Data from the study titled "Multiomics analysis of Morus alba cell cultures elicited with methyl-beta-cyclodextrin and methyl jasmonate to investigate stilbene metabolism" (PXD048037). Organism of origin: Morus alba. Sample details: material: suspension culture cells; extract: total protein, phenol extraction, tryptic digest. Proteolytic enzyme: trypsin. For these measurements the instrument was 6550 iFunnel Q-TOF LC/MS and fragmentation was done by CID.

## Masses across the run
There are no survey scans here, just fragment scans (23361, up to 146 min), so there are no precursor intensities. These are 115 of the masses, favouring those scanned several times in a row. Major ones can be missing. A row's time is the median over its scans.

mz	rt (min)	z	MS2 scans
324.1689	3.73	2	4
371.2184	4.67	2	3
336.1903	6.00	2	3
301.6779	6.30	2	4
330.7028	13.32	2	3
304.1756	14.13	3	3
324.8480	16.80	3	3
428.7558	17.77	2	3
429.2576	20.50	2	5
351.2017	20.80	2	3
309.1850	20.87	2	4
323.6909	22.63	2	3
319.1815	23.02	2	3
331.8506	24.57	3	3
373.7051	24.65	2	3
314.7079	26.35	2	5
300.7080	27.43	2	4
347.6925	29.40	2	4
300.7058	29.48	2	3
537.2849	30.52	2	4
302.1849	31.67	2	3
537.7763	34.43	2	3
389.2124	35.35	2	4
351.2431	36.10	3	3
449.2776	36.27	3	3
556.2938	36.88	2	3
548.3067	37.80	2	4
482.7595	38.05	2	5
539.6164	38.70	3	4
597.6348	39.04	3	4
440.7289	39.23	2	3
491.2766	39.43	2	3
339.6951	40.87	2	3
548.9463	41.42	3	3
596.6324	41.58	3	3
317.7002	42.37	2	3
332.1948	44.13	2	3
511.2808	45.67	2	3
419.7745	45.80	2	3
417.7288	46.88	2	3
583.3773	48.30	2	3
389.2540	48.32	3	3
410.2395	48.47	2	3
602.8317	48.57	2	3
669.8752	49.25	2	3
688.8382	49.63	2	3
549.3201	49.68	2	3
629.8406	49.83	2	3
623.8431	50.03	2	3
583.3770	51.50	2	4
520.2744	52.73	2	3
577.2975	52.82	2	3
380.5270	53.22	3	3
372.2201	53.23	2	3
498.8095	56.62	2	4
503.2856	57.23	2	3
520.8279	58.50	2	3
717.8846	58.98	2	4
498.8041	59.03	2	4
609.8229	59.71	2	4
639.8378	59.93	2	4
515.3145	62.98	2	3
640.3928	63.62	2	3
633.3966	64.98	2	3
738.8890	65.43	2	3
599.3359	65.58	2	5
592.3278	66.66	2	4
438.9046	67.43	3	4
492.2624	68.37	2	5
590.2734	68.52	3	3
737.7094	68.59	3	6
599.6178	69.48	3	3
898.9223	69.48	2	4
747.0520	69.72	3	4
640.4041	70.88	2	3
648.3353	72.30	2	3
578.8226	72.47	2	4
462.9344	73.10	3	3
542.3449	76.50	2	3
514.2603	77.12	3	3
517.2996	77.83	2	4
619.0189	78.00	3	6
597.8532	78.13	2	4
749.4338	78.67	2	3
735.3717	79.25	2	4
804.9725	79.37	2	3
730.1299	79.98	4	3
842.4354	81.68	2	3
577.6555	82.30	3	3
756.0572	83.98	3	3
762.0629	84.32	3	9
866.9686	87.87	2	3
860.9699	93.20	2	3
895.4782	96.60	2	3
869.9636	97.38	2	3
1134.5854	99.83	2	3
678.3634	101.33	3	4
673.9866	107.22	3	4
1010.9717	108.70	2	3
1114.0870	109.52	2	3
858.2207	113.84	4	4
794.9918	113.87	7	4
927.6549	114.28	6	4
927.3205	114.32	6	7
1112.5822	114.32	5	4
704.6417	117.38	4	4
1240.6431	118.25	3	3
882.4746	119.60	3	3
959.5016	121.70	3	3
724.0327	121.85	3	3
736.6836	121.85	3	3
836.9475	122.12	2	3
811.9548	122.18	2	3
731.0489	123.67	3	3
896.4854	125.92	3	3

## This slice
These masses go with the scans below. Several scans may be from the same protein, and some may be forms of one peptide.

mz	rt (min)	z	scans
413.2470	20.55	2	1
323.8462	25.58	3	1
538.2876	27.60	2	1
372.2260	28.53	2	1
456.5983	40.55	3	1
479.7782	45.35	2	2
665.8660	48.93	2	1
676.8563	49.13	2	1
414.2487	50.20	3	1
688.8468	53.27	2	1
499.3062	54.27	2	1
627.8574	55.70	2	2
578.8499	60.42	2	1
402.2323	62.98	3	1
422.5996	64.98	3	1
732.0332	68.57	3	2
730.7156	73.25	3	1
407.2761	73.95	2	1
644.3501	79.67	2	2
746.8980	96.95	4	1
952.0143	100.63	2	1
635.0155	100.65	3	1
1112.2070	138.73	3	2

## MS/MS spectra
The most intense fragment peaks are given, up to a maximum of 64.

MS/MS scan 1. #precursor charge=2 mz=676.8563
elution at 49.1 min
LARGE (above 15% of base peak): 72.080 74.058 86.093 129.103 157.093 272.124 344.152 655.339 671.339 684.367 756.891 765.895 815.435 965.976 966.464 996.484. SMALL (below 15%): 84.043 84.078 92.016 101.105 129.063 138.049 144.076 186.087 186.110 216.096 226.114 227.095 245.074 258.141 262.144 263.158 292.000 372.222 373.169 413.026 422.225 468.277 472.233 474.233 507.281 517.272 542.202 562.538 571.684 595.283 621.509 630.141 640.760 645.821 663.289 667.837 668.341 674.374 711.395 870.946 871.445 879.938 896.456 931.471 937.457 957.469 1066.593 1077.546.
Ion assignments: 422.225 = y4, 896.456 = y8, 1066.593 = y10, 216.096 = b2, 344.152 = b4, 931.471 = b9, 74.058 = a1, 667.837 = prec-H2O++, 668.341 = prec-NH3++, 86.093 = L/I immonium, 101.105 = K immonium
Call: TNAGILLPESSTK plus a sodium ion in place of a proton (+21.982 Da), site not determined, probability 0.30
Source protein: Protein groES (L484_010016, W9QG08, Morus notabilis), if the peptide is right

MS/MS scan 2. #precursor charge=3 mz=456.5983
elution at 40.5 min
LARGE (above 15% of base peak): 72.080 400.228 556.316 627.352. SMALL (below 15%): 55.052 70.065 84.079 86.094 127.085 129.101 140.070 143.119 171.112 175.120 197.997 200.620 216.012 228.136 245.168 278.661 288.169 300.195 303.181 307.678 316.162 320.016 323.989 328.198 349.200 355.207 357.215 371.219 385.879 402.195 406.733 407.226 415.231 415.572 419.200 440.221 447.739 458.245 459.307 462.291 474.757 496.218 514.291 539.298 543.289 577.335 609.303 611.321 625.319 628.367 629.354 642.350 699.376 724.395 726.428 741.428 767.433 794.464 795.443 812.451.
Ion assignments: 175.120 = y1, 303.181 = y3, 400.228 = y4, 200.620 = y4++, 556.316 = y6, 278.661 = y6++, 627.352 = y7, 726.428 = y8, 228.136 = b2, 543.289 = b5, 642.350 = b6, 741.428 = b7, 371.219 = b7++, 812.451 = b8, 406.733 = b8++, 440.221 = y5-NH3, 539.298 = y6-NH3, 355.207 = y8-NH3++, 625.319 = b6-NH3, 724.395 = b7-NH3, 794.464 = b8-H2O, 795.443 = b8-NH3, 143.119 = internal VA-CO, 171.112 = internal VA, 316.162 = internal SGK[+43.0058], 328.198 = internal GK[+43.0058]V, 415.231 = internal SGK[+43.0058]V, 70.065 = P immonium, 72.080 = V immonium, 86.094 = L/I immonium
Call: LNSGK[+43.0058]VVAVGPGAR, probability 0.80; else [+43.0058]-LNSGKVVAVGPGAR, probability 0.05
The site of the modification is ambiguous.
Source protein: Protein groES (L484_010016, W9QG08, Morus notabilis)

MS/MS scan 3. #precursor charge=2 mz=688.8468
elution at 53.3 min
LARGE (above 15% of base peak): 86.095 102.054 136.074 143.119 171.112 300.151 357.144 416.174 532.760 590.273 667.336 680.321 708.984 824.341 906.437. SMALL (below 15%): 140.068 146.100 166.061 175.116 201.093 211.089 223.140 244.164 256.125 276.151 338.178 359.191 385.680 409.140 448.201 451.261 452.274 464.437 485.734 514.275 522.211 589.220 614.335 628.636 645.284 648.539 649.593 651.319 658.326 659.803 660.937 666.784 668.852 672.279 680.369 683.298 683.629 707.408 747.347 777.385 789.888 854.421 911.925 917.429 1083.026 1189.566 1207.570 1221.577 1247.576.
Ion assignments: 175.116 = y1, 338.178 = y2, 451.261 = y3, 614.335 = y4, 777.385 = y5, 906.437 = y6, 171.112 = b2, 300.151 = b3, 1189.566 = y8-NH3, 143.119 = a2, 680.321 = prec-NH3++, 86.095 = L/I immonium, 102.054 = E immonium, 136.074 = Y immonium
Call: LGEK[+43.0058]EYYLYR, probability 0.90
Source protein: Protein groES (L484_010016, W9QG08, Morus notabilis)

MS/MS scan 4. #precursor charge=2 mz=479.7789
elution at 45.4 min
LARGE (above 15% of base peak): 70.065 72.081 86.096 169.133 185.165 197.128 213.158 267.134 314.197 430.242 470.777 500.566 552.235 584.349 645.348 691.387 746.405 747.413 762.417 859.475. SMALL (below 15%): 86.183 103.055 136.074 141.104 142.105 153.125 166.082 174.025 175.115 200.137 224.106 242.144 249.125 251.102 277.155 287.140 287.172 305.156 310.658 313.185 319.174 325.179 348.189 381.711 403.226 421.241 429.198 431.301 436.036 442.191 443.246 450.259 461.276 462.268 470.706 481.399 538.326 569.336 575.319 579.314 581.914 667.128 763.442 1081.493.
Ion assignments: 175.115 = y1, 403.226 = y3, 645.348 = y5, 746.405 = y6, 859.475 = y7, 430.242 = y7++, 213.158 = b2, 443.246 = b4, 421.241 = y7-H2O++, 538.326 = b5-H2O, 185.165 = a2, 470.777 = prec-H2O++, 72.081 = V immonium, 86.096 = L/I immonium
Call: VLTELVER, probability 0.75
Source protein: Tryptophan--tRNA ligase, cytoplasmic (L484_006457, W9S271, Morus notabilis), if the peptide is right

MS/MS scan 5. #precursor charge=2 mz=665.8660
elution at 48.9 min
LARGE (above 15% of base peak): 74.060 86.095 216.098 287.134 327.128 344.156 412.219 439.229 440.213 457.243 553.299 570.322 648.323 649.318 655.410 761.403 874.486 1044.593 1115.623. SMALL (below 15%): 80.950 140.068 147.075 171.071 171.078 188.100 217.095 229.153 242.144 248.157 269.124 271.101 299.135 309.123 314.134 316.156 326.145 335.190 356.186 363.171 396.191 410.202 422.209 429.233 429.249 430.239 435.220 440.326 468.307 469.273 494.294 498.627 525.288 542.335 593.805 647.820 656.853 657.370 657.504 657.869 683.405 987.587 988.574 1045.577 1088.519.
Ion assignments: 248.157 = y2, 335.190 = y3, 648.323 = y6, 761.403 = y7, 874.486 = y8, 987.587 = y9, 494.294 = y9++, 1044.593 = y10, 1115.623 = y11, 216.098 = b2, 287.134 = b3, 344.156 = b4, 457.243 = b5, 570.322 = b6, 683.405 = b7, 316.156 = y6-NH3++, 429.233 = y8-NH3++, 269.124 = b3-H2O, 326.145 = b4-H2O, 327.128 = b4-NH3, 439.229 = b5-H2O, 440.213 = b5-NH3, 553.299 = b6-NH3, 74.060 = a1, 188.100 = a2, 655.410 = a7, 656.853 = prec-H2O++, 314.134 = internal PES, 86.095 = L/I immonium
Call: TNAGILLPESSTK, probability 0.99
Source protein: Protein groES (L484_010016, W9QG08, Morus notabilis)

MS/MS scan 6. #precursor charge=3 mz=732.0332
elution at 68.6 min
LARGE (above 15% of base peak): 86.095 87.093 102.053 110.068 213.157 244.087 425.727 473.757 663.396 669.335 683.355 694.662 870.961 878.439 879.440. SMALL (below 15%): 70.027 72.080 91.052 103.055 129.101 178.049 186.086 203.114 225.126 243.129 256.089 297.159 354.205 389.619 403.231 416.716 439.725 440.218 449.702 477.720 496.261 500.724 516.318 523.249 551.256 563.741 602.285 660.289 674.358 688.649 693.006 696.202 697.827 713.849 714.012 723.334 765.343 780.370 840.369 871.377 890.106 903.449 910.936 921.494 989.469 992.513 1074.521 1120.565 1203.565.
Ion assignments: none
Call: not identified

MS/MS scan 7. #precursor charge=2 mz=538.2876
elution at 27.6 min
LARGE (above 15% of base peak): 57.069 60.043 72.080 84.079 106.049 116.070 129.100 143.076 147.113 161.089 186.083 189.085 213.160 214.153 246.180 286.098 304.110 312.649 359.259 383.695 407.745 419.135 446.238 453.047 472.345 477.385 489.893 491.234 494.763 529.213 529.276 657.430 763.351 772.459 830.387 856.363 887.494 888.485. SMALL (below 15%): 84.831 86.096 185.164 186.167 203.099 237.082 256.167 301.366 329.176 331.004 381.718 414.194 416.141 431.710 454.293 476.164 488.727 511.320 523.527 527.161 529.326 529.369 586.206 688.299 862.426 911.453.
Ion assignments: 147.113 = y1, 246.180 = y2, 359.259 = y3, 472.345 = y4, 657.430 = y6, 772.459 = y7, 887.494 = y8, 494.763 = y9++, 189.085 = b2, 304.110 = b3, 419.135 = b4, 476.164 = b5, 830.387 = b8, 286.098 = b3-H2O, 586.206 = b6-H2O, 911.453 = b9-H2O, 161.089 = a2, 529.276 = prec-H2O++, 185.164 = internal IV-CO, 213.160 = internal IV, 414.194 = internal DGQI, 416.141 = internal DDGQ, 72.080 = V immonium, 86.096 = L/I immonium
Call: STDDGQIIVK, probability 0.99
Source protein: ABC transporter B family member 29 (L484_019140, W9QUA0, Morus notabilis)

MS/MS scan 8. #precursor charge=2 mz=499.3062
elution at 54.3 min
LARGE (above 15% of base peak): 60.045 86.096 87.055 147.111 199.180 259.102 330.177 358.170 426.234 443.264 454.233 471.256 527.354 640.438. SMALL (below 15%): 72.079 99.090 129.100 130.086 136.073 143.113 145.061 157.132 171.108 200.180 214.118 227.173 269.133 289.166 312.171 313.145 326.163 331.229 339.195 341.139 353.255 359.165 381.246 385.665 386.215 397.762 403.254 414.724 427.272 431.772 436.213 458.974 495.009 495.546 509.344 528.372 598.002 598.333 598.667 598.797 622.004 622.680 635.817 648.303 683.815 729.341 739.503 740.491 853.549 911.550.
Ion assignments: 147.111 = y1, 331.229 = y3, 527.354 = y5, 640.438 = y6, 739.503 = y7, 853.549 = y8, 427.272 = y8++, 145.061 = b2, 259.102 = b3, 358.170 = b4, 471.256 = b5, 129.100 = y1-H2O, 130.086 = y1-NH3, 341.139 = b4-NH3, 454.233 = b5-NH3, 60.045 = a1, 330.177 = a4, 214.118 = internal NV, 381.246 = internal LPVA, 72.079 = V immonium, 86.096 = L/I immonium, 87.055 = N immonium
Call: SGNVLPVALK, probability 0.99
Source protein: Protein groES (L484_010016, W9QG08, Morus notabilis)

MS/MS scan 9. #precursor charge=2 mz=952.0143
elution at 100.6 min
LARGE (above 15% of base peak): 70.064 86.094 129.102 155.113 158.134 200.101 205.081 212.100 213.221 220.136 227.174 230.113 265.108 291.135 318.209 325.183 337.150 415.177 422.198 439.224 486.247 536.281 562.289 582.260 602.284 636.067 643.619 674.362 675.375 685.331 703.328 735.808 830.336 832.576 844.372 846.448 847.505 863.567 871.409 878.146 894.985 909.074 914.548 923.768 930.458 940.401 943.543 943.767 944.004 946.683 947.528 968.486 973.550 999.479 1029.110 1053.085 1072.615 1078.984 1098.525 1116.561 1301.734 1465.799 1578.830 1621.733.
Ion assignments: 674.362 = y6, 973.550 = y9, 1072.615 = y10, 1301.734 = y12, 1578.830 = y14, 846.448 = y15++, 894.985 = y16++, 212.100 = b2, 325.183 = b3, 439.224 = b4, 602.284 = b5, 703.328 = b6, 930.458 = b8, 1116.561 = b10, 129.102 = y1-H2O, 422.198 = b4-NH3, 685.331 = b6-H2O, 999.479 = b9-H2O, 1098.525 = b10-H2O, 415.177 = internal LADD, 70.064 = P immonium, 86.094 = L/I immonium
Call: NPLNYTQVSVLADDILK, probability 0.99
Source protein: ATP synthase subunit gamma, mitochondrial (L484_007110, W9RZL6, Morus notabilis)

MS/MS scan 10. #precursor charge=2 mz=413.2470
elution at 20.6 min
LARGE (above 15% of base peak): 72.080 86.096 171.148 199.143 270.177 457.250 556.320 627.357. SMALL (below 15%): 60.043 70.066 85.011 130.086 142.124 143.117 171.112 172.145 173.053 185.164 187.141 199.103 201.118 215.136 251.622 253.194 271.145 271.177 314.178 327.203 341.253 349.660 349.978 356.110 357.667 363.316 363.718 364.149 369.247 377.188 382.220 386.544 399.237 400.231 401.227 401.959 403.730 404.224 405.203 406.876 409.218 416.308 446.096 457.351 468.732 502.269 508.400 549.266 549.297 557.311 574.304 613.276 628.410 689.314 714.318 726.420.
Ion assignments: 400.231 = y4, 457.250 = y5, 556.320 = y6, 627.357 = y7, 314.178 = y7++, 726.420 = y8, 363.718 = y8++, 199.143 = b2, 270.177 = b3, 369.247 = b4, 382.220 = y4-H2O, 171.148 = a2, 341.253 = a4, 143.117 = internal VA-CO, 171.112 = internal VA, 327.203 = internal VAVG, 70.066 = P immonium, 72.080 = V immonium
Call: VVAVGPGAR, probability 0.90
Source protein: Protein groES (L484_010016, W9QG08, Morus notabilis)

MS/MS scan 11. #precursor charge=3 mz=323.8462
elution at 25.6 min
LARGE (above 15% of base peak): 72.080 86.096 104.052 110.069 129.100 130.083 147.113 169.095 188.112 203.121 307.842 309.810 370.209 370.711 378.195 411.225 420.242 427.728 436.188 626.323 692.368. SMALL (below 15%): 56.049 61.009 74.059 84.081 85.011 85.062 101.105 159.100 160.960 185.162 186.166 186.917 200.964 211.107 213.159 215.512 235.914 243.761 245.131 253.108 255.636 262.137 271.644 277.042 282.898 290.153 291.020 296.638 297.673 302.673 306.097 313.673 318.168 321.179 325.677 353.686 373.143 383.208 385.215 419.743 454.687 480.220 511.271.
Ion assignments: 147.113 = y1, 74.059 = y1++, 262.137 = y2, 188.112 = y3++, 626.323 = y5, 370.209 = y6++, 419.743 = y7++, 411.225 = y7-NH3++, 203.121 = a2, 318.168 = prec-NH3+++, 480.220 = internal NHLD, 72.080 = V immonium, 84.081 = K-NH3 immonium, 86.096 = L/I immonium, 104.052 = M immonium, 110.069 = H immonium
Call: MVINHLDK, probability 0.98
Source protein: CCT-theta (L484_025149, W9RAQ1, Morus notabilis)

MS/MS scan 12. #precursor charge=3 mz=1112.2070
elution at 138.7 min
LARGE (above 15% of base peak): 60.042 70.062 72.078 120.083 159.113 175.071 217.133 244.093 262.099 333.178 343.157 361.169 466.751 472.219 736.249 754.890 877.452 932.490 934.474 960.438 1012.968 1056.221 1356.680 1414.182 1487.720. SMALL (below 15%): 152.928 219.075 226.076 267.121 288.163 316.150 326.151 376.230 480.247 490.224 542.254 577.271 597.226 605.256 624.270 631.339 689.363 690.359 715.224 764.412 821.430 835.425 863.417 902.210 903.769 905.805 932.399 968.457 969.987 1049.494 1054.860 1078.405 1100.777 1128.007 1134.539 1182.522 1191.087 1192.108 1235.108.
Ion assignments: 835.425 = y7, 932.490 = y8, 466.751 = y8++, 754.890 = y13++, 934.474 = y16++, 1134.539 = y19++, 1191.087 = y20++, 1356.680 = y23++, 1414.182 = y24++, 1487.720 = y25++, 175.071 = b2, 262.099 = b3, 361.169 = b4, 1182.522 = b11, 244.093 = b3-H2O, 343.157 = b4-H2O, 490.224 = b5-H2O, 605.256 = b6-H2O, 1049.494 = b10-H2O, 333.178 = a4, 316.150 = internal SLD, 70.062 = P immonium, 72.078 = V immonium, 120.083 = F immonium
Call: SSSVFDPFSLDVWDPFKDFSVPFPSELSR, probability 0.40

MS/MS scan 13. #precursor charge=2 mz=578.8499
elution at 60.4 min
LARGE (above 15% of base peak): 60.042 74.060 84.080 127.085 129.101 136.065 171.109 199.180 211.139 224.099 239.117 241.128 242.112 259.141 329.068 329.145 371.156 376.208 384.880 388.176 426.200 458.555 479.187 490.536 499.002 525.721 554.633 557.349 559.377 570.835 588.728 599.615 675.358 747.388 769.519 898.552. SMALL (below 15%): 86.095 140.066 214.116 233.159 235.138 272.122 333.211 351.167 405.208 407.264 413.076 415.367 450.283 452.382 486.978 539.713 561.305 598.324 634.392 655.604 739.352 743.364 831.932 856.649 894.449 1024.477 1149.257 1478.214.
Ion assignments: 333.211 = y3, 559.377 = y5, 769.519 = y7, 898.552 = y8, 259.141 = b2, 388.176 = b3, 598.324 = b5, 129.101 = y1-H2O, 241.128 = b2-H2O, 242.112 = b2-NH3, 371.156 = b3-NH3, 84.080 = K-NH3 immonium, 86.095 = L/I immonium
Call: SK[+43.0058]EPILLSVK, probability 0.30
Source protein: Histone deacetylase HDT1 (L484_003291, W9R3F0, Morus notabilis), if the peptide is right

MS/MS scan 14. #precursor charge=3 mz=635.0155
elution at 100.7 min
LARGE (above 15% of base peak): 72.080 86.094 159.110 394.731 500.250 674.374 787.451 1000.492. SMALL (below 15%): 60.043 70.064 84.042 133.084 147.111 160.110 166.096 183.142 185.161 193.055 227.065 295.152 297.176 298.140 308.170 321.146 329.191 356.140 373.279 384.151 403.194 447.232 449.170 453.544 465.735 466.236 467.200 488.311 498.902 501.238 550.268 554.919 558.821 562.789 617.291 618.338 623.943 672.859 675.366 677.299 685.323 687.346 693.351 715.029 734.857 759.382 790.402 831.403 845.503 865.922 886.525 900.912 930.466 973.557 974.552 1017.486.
The same neutral mass as scan 9, at another charge and at about the same time. Recurring here: that scan's b8, y6 and y9.
Ion assignments: 147.111 = y1, 373.279 = y3, 488.311 = y4, 674.374 = y6, 787.451 = y7, 886.525 = y8, 973.557 = y9, 831.403 = b7, 930.466 = b8, 1017.486 = b9, 685.323 = b6-H2O, 1000.492 = b9-NH3, 60.043 = S immonium, 70.064 = P immonium, 72.080 = V immonium, 86.094 = L/I immonium
Call: NPLNYTQVSVLADDILK, probability 0.99
Source protein: ATP synthase subunit gamma, mitochondrial (L484_007110, W9RZL6, Morus notabilis)

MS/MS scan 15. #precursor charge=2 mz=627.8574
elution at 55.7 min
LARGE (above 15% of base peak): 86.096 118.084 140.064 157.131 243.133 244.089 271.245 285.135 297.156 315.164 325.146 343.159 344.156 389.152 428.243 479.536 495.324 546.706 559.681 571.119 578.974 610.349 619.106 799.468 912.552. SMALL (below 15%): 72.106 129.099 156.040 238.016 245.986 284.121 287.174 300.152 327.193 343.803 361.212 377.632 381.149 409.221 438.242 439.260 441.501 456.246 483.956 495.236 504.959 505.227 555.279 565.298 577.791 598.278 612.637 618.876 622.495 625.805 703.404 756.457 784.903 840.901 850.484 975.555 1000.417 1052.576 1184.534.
Ion assignments: none
Call: unassigned

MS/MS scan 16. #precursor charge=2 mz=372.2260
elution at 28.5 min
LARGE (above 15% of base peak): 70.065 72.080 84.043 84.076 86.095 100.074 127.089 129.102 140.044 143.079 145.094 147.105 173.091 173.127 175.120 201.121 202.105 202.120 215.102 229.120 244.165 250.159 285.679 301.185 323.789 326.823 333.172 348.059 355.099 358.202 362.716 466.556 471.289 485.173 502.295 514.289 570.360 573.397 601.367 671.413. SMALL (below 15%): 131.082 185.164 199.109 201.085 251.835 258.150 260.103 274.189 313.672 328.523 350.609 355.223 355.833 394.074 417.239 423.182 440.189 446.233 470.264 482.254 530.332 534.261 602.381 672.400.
Ion assignments: 175.120 = y1, 274.189 = y2, 502.295 = y4, 601.367 = y5, 301.185 = y5++, 672.400 = y6, 143.079 = b2, 470.264 = b5, 72.080 = V immonium, 86.095 = L/I immonium
Call: AAVDIVR, probability 0.95
Source protein: Uncharacterized protein (L484_006522, W9R9E8, Morus notabilis)

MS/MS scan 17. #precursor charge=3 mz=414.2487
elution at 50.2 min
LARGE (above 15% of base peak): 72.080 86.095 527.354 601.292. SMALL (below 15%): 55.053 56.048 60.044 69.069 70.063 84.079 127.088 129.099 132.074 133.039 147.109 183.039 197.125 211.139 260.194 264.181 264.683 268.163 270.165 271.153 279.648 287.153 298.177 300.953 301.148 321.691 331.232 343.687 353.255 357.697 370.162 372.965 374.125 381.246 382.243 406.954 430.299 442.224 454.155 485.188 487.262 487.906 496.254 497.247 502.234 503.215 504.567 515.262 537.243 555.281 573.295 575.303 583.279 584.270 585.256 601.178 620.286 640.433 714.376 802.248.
Compared with scan 8, this peptide measures about 243.13 Da heavier. The peaks in common include that scan's y3, y5 and y6. Shifted by that mass: that scan's b3 to 502.234 (b5 here), b4 to 601.292 (b6 here), b5 to 714.376 (b7 here).
Ion assignments: 260.194 = y2, 331.232 = y3, 430.299 = y4, 527.354 = y5, 264.181 = y5++, 640.433 = y6, 502.234 = b5, 601.292 = b6, 301.148 = b6++, 714.376 = b7, 357.697 = b7++, 583.279 = b6-H2O, 584.270 = b6-NH3, 573.295 = a6, 268.163 = internal PVA, 381.246 = internal LPVA, 60.044 = S immonium, 70.063 = P immonium, 72.080 = V immonium, 84.079 = K-NH3 immonium, 86.095 = L/I immonium
Call: DKSGNVLPVALK, probability 0.99
Source protein: Protein groES (L484_010016, W9QG08, Morus notabilis)

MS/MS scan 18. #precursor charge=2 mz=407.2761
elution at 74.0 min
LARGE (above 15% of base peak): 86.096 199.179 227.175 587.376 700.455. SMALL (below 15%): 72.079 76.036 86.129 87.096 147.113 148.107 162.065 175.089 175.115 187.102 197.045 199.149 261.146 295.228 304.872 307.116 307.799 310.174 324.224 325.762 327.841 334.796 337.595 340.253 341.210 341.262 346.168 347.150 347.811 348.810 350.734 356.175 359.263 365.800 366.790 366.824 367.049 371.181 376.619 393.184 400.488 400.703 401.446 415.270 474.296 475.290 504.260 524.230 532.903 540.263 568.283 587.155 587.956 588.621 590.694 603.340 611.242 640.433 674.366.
Ion assignments: 147.113 = y1, 359.263 = y3, 474.296 = y4, 587.376 = y5, 700.455 = y6, 350.734 = y6++, 227.175 = b2, 340.253 = b3, 199.179 = a2, 72.079 = V immonium, 86.096 = L/I immonium
Call: LLLDVLK, probability 0.90
Source protein: WPP domain-containing protein (L484_001000, W9RR90, Morus notabilis)

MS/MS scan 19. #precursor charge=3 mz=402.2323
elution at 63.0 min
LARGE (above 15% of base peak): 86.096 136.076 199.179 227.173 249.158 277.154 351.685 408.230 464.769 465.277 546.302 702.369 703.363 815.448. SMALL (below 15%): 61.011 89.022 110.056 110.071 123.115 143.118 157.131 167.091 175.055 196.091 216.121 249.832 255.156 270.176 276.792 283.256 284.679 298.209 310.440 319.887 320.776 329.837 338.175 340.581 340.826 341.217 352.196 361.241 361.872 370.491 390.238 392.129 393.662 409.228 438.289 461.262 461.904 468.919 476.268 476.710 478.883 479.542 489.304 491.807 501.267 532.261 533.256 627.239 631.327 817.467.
Ion assignments: 532.261 = y4, 631.327 = y5, 702.369 = y6, 351.685 = y6++, 815.448 = y7, 408.230 = y7++, 464.769 = y8++, 546.302 = y9++, 277.154 = b2, 390.238 = b3, 249.158 = a2, 199.179 = internal LL-CO, 227.173 = internal LL, 341.217 = internal LAVG, 86.096 = L/I immonium, 110.071 = H immonium, 136.076 = Y immonium
Call: LYLLAVGHYR, probability 0.99
Source protein: Mitochondrial fission 1 protein (L484_002548, W9S2K9, Morus notabilis)

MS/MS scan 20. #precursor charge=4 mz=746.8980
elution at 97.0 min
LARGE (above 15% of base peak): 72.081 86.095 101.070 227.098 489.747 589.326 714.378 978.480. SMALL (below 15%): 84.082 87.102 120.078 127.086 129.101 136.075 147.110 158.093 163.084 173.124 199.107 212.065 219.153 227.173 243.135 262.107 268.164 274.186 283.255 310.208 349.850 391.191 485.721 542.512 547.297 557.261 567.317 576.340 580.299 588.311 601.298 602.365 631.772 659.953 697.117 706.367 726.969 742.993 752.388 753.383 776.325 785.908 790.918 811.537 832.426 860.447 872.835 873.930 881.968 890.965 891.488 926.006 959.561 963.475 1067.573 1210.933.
Ion assignments: 589.326 = y6, 752.388 = y7, 978.480 = y9, 489.747 = y9++, 860.447 = y16++, 601.298 = b6, 714.378 = b7, 790.918 = b15++, 890.965 = b17++, 129.101 = y1-H2O, 832.426 = b16-H2O++, 881.968 = b17-H2O++, 227.173 = internal LL, 268.164 = internal PVA, 72.081 = V immonium, 84.082 = K-NH3 immonium, 86.095 = L/I immonium, 101.070 = Q immonium, 136.075 = Y immonium
Call: DKSGNVLPVALK[+43.0058]EGETVLLPEYGGTQVK, probability 0.35
Source protein: Protein groES (L484_010016, W9QG08, Morus notabilis), if the peptide is right

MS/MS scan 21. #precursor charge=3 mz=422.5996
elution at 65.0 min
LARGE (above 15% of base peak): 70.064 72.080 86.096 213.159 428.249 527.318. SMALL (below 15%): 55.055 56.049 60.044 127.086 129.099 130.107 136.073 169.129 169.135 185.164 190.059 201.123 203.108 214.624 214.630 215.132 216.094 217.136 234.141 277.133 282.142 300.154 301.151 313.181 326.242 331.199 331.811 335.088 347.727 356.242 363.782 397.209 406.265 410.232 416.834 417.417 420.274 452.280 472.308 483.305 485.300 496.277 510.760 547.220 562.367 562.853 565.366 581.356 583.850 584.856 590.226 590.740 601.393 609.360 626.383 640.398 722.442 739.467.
Ion assignments: 234.141 = y2, 331.199 = y3, 428.249 = y4, 214.630 = y4++, 527.318 = y5, 640.398 = y6, 583.850 = y10++, 213.159 = b2, 326.242 = b3, 626.383 = b5, 739.467 = b6, 313.181 = y3-H2O, 410.232 = y4-H2O, 609.360 = b5-NH3, 722.442 = b6-NH3, 185.164 = a2, 282.142 = internal PPS, 301.151 = internal EK[+43.0058], 60.044 = S immonium, 70.064 = P immonium, 72.080 = V immonium, 86.096 = L/I immonium
Call: VLIEK[+43.0058]IVPPSK, probability 0.90
Source protein: Protein groES (L484_010016, W9QG08, Morus notabilis)

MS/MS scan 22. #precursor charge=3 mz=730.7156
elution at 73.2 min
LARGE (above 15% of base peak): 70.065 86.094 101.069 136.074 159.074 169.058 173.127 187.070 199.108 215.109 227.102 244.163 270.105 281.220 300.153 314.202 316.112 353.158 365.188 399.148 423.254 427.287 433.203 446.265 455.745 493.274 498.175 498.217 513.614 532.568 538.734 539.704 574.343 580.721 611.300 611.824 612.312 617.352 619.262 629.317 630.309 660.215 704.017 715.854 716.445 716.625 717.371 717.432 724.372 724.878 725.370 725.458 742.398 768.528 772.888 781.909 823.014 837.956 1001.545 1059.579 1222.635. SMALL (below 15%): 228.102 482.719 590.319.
Ion assignments: 617.352 = y5, 1059.579 = y10, 1222.635 = y11, 611.824 = y11++, 724.878 = y13++, 837.956 = y15++, 187.070 = b2, 316.112 = b3, 629.317 = b6, 742.398 = b7, 493.274 = y9-NH3++, 715.854 = y13-H2O++, 772.888 = y14-NH3++, 169.058 = b2-H2O, 399.148 = b4-H2O, 498.217 = b5-H2O, 611.300 = b6-H2O, 159.074 = a2, 300.153 = internal LGE, 70.065 = P immonium, 86.094 = L/I immonium, 136.074 = Y immonium
Call: EGETVLLPEYGGTQVKLGEK[+43.0058], probability 0.30; else EGETVLLPEYGGTQVK[+43.0058]LGEK, probability 0.10
The site of the modification is ambiguous.
Source protein: Protein groES (L484_010016, W9QG08, Morus notabilis), if the peptide is right

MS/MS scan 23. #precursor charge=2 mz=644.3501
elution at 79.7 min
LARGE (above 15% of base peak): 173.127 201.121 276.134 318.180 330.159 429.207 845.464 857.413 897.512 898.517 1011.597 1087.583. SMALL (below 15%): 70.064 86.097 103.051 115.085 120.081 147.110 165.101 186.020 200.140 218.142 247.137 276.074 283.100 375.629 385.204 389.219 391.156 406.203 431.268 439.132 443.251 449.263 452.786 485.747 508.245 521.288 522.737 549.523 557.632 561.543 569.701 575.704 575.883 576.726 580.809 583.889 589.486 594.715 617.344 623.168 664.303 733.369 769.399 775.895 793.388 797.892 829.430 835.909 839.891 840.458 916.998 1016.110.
Ion assignments: 147.110 = y1, 617.344 = y5, 845.464 = y7, 1087.583 = y9, 201.121 = b2, 330.159 = b3, 443.251 = b4, 173.127 = a2, 86.097 = L/I immonium
Call: TVEILDELVEK, probability 0.75
Source protein: CCT-theta (L484_025149, W9RAQ1, Morus notabilis), if the peptide is right

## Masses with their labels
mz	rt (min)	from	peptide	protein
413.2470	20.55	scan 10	VVAVGPGAR	Protein groES (W9QG08)
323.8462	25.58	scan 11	MVINHLDK	CCT-theta (W9RAQ1)
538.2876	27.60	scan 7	STDDGQIIVK	ABC transporter B family member 29 (W9QUA0)
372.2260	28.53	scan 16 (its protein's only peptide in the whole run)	AAVDIVR	Uncharacterized protein (W9R9E8) (rests on one peptide)
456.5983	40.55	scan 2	LNSGK[+43.0058]VVAVGPGAR (site uncertain)	Protein groES (W9QG08)
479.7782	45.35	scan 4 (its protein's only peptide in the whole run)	VLTELVER (uncertain)	Tryptophan--tRNA ligase, cytoplasmic (W9S271), if the peptide is right (rests on one peptide)
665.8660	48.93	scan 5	TNAGILLPESSTK	Protein groES (W9QG08)
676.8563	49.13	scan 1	TNAGILLPESSTK and a sodium ion in place of a proton (+21.982 Da), position not fixed by the fragments (only a guess)	Protein groES (W9QG08), if the peptide is right
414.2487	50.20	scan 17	DKSGNVLPVALK	Protein groES (W9QG08)
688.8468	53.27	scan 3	LGEK[+43.0058]EYYLYR	Protein groES (W9QG08)
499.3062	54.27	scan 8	SGNVLPVALK	Protein groES (W9QG08)
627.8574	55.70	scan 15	no label	-
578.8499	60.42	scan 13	SK[+43.0058]EPILLSVK (only a guess)	Histone deacetylase HDT1 (W9R3F0), if the peptide is right
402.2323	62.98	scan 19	LYLLAVGHYR	Mitochondrial fission 1 protein (W9S2K9)
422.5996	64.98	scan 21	VLIEK[+43.0058]IVPPSK	Protein groES (W9QG08)
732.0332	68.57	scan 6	no label	-
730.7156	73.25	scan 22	EGETVLLPEYGGTQVKLGEK[+43.0058] (only a guess)	Protein groES (W9QG08), if the peptide is right
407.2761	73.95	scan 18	LLLDVLK	WPP domain-containing protein (W9RR90)
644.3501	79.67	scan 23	TVEILDELVEK (uncertain)	CCT-theta (W9RAQ1), if the peptide is right
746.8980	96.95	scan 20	DKSGNVLPVALK[+43.0058]EGETVLLPEYGGTQVK (only a guess)	Protein groES (W9QG08), if the peptide is right
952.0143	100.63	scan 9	NPLNYTQVSVLADDILK	ATP synthase subunit gamma, mitochondrial (W9RZL6)
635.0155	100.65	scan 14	NPLNYTQVSVLADDILK	ATP synthase subunit gamma, mitochondrial (W9RZL6)
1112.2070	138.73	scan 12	SSSVFDPFSLDVWDPFKDFSVPFPSELSR (only a guess)	-

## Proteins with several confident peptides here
- Scans 2, 3, 5, 8, 10, 17 and 21: 7 peptides of Protein groES (L484_010016, W9QG08, Morus notabilis). These scans cover residues 13-62 and 79-88 of its 98 residues. Scans 1, 20 and 22 may belong here too.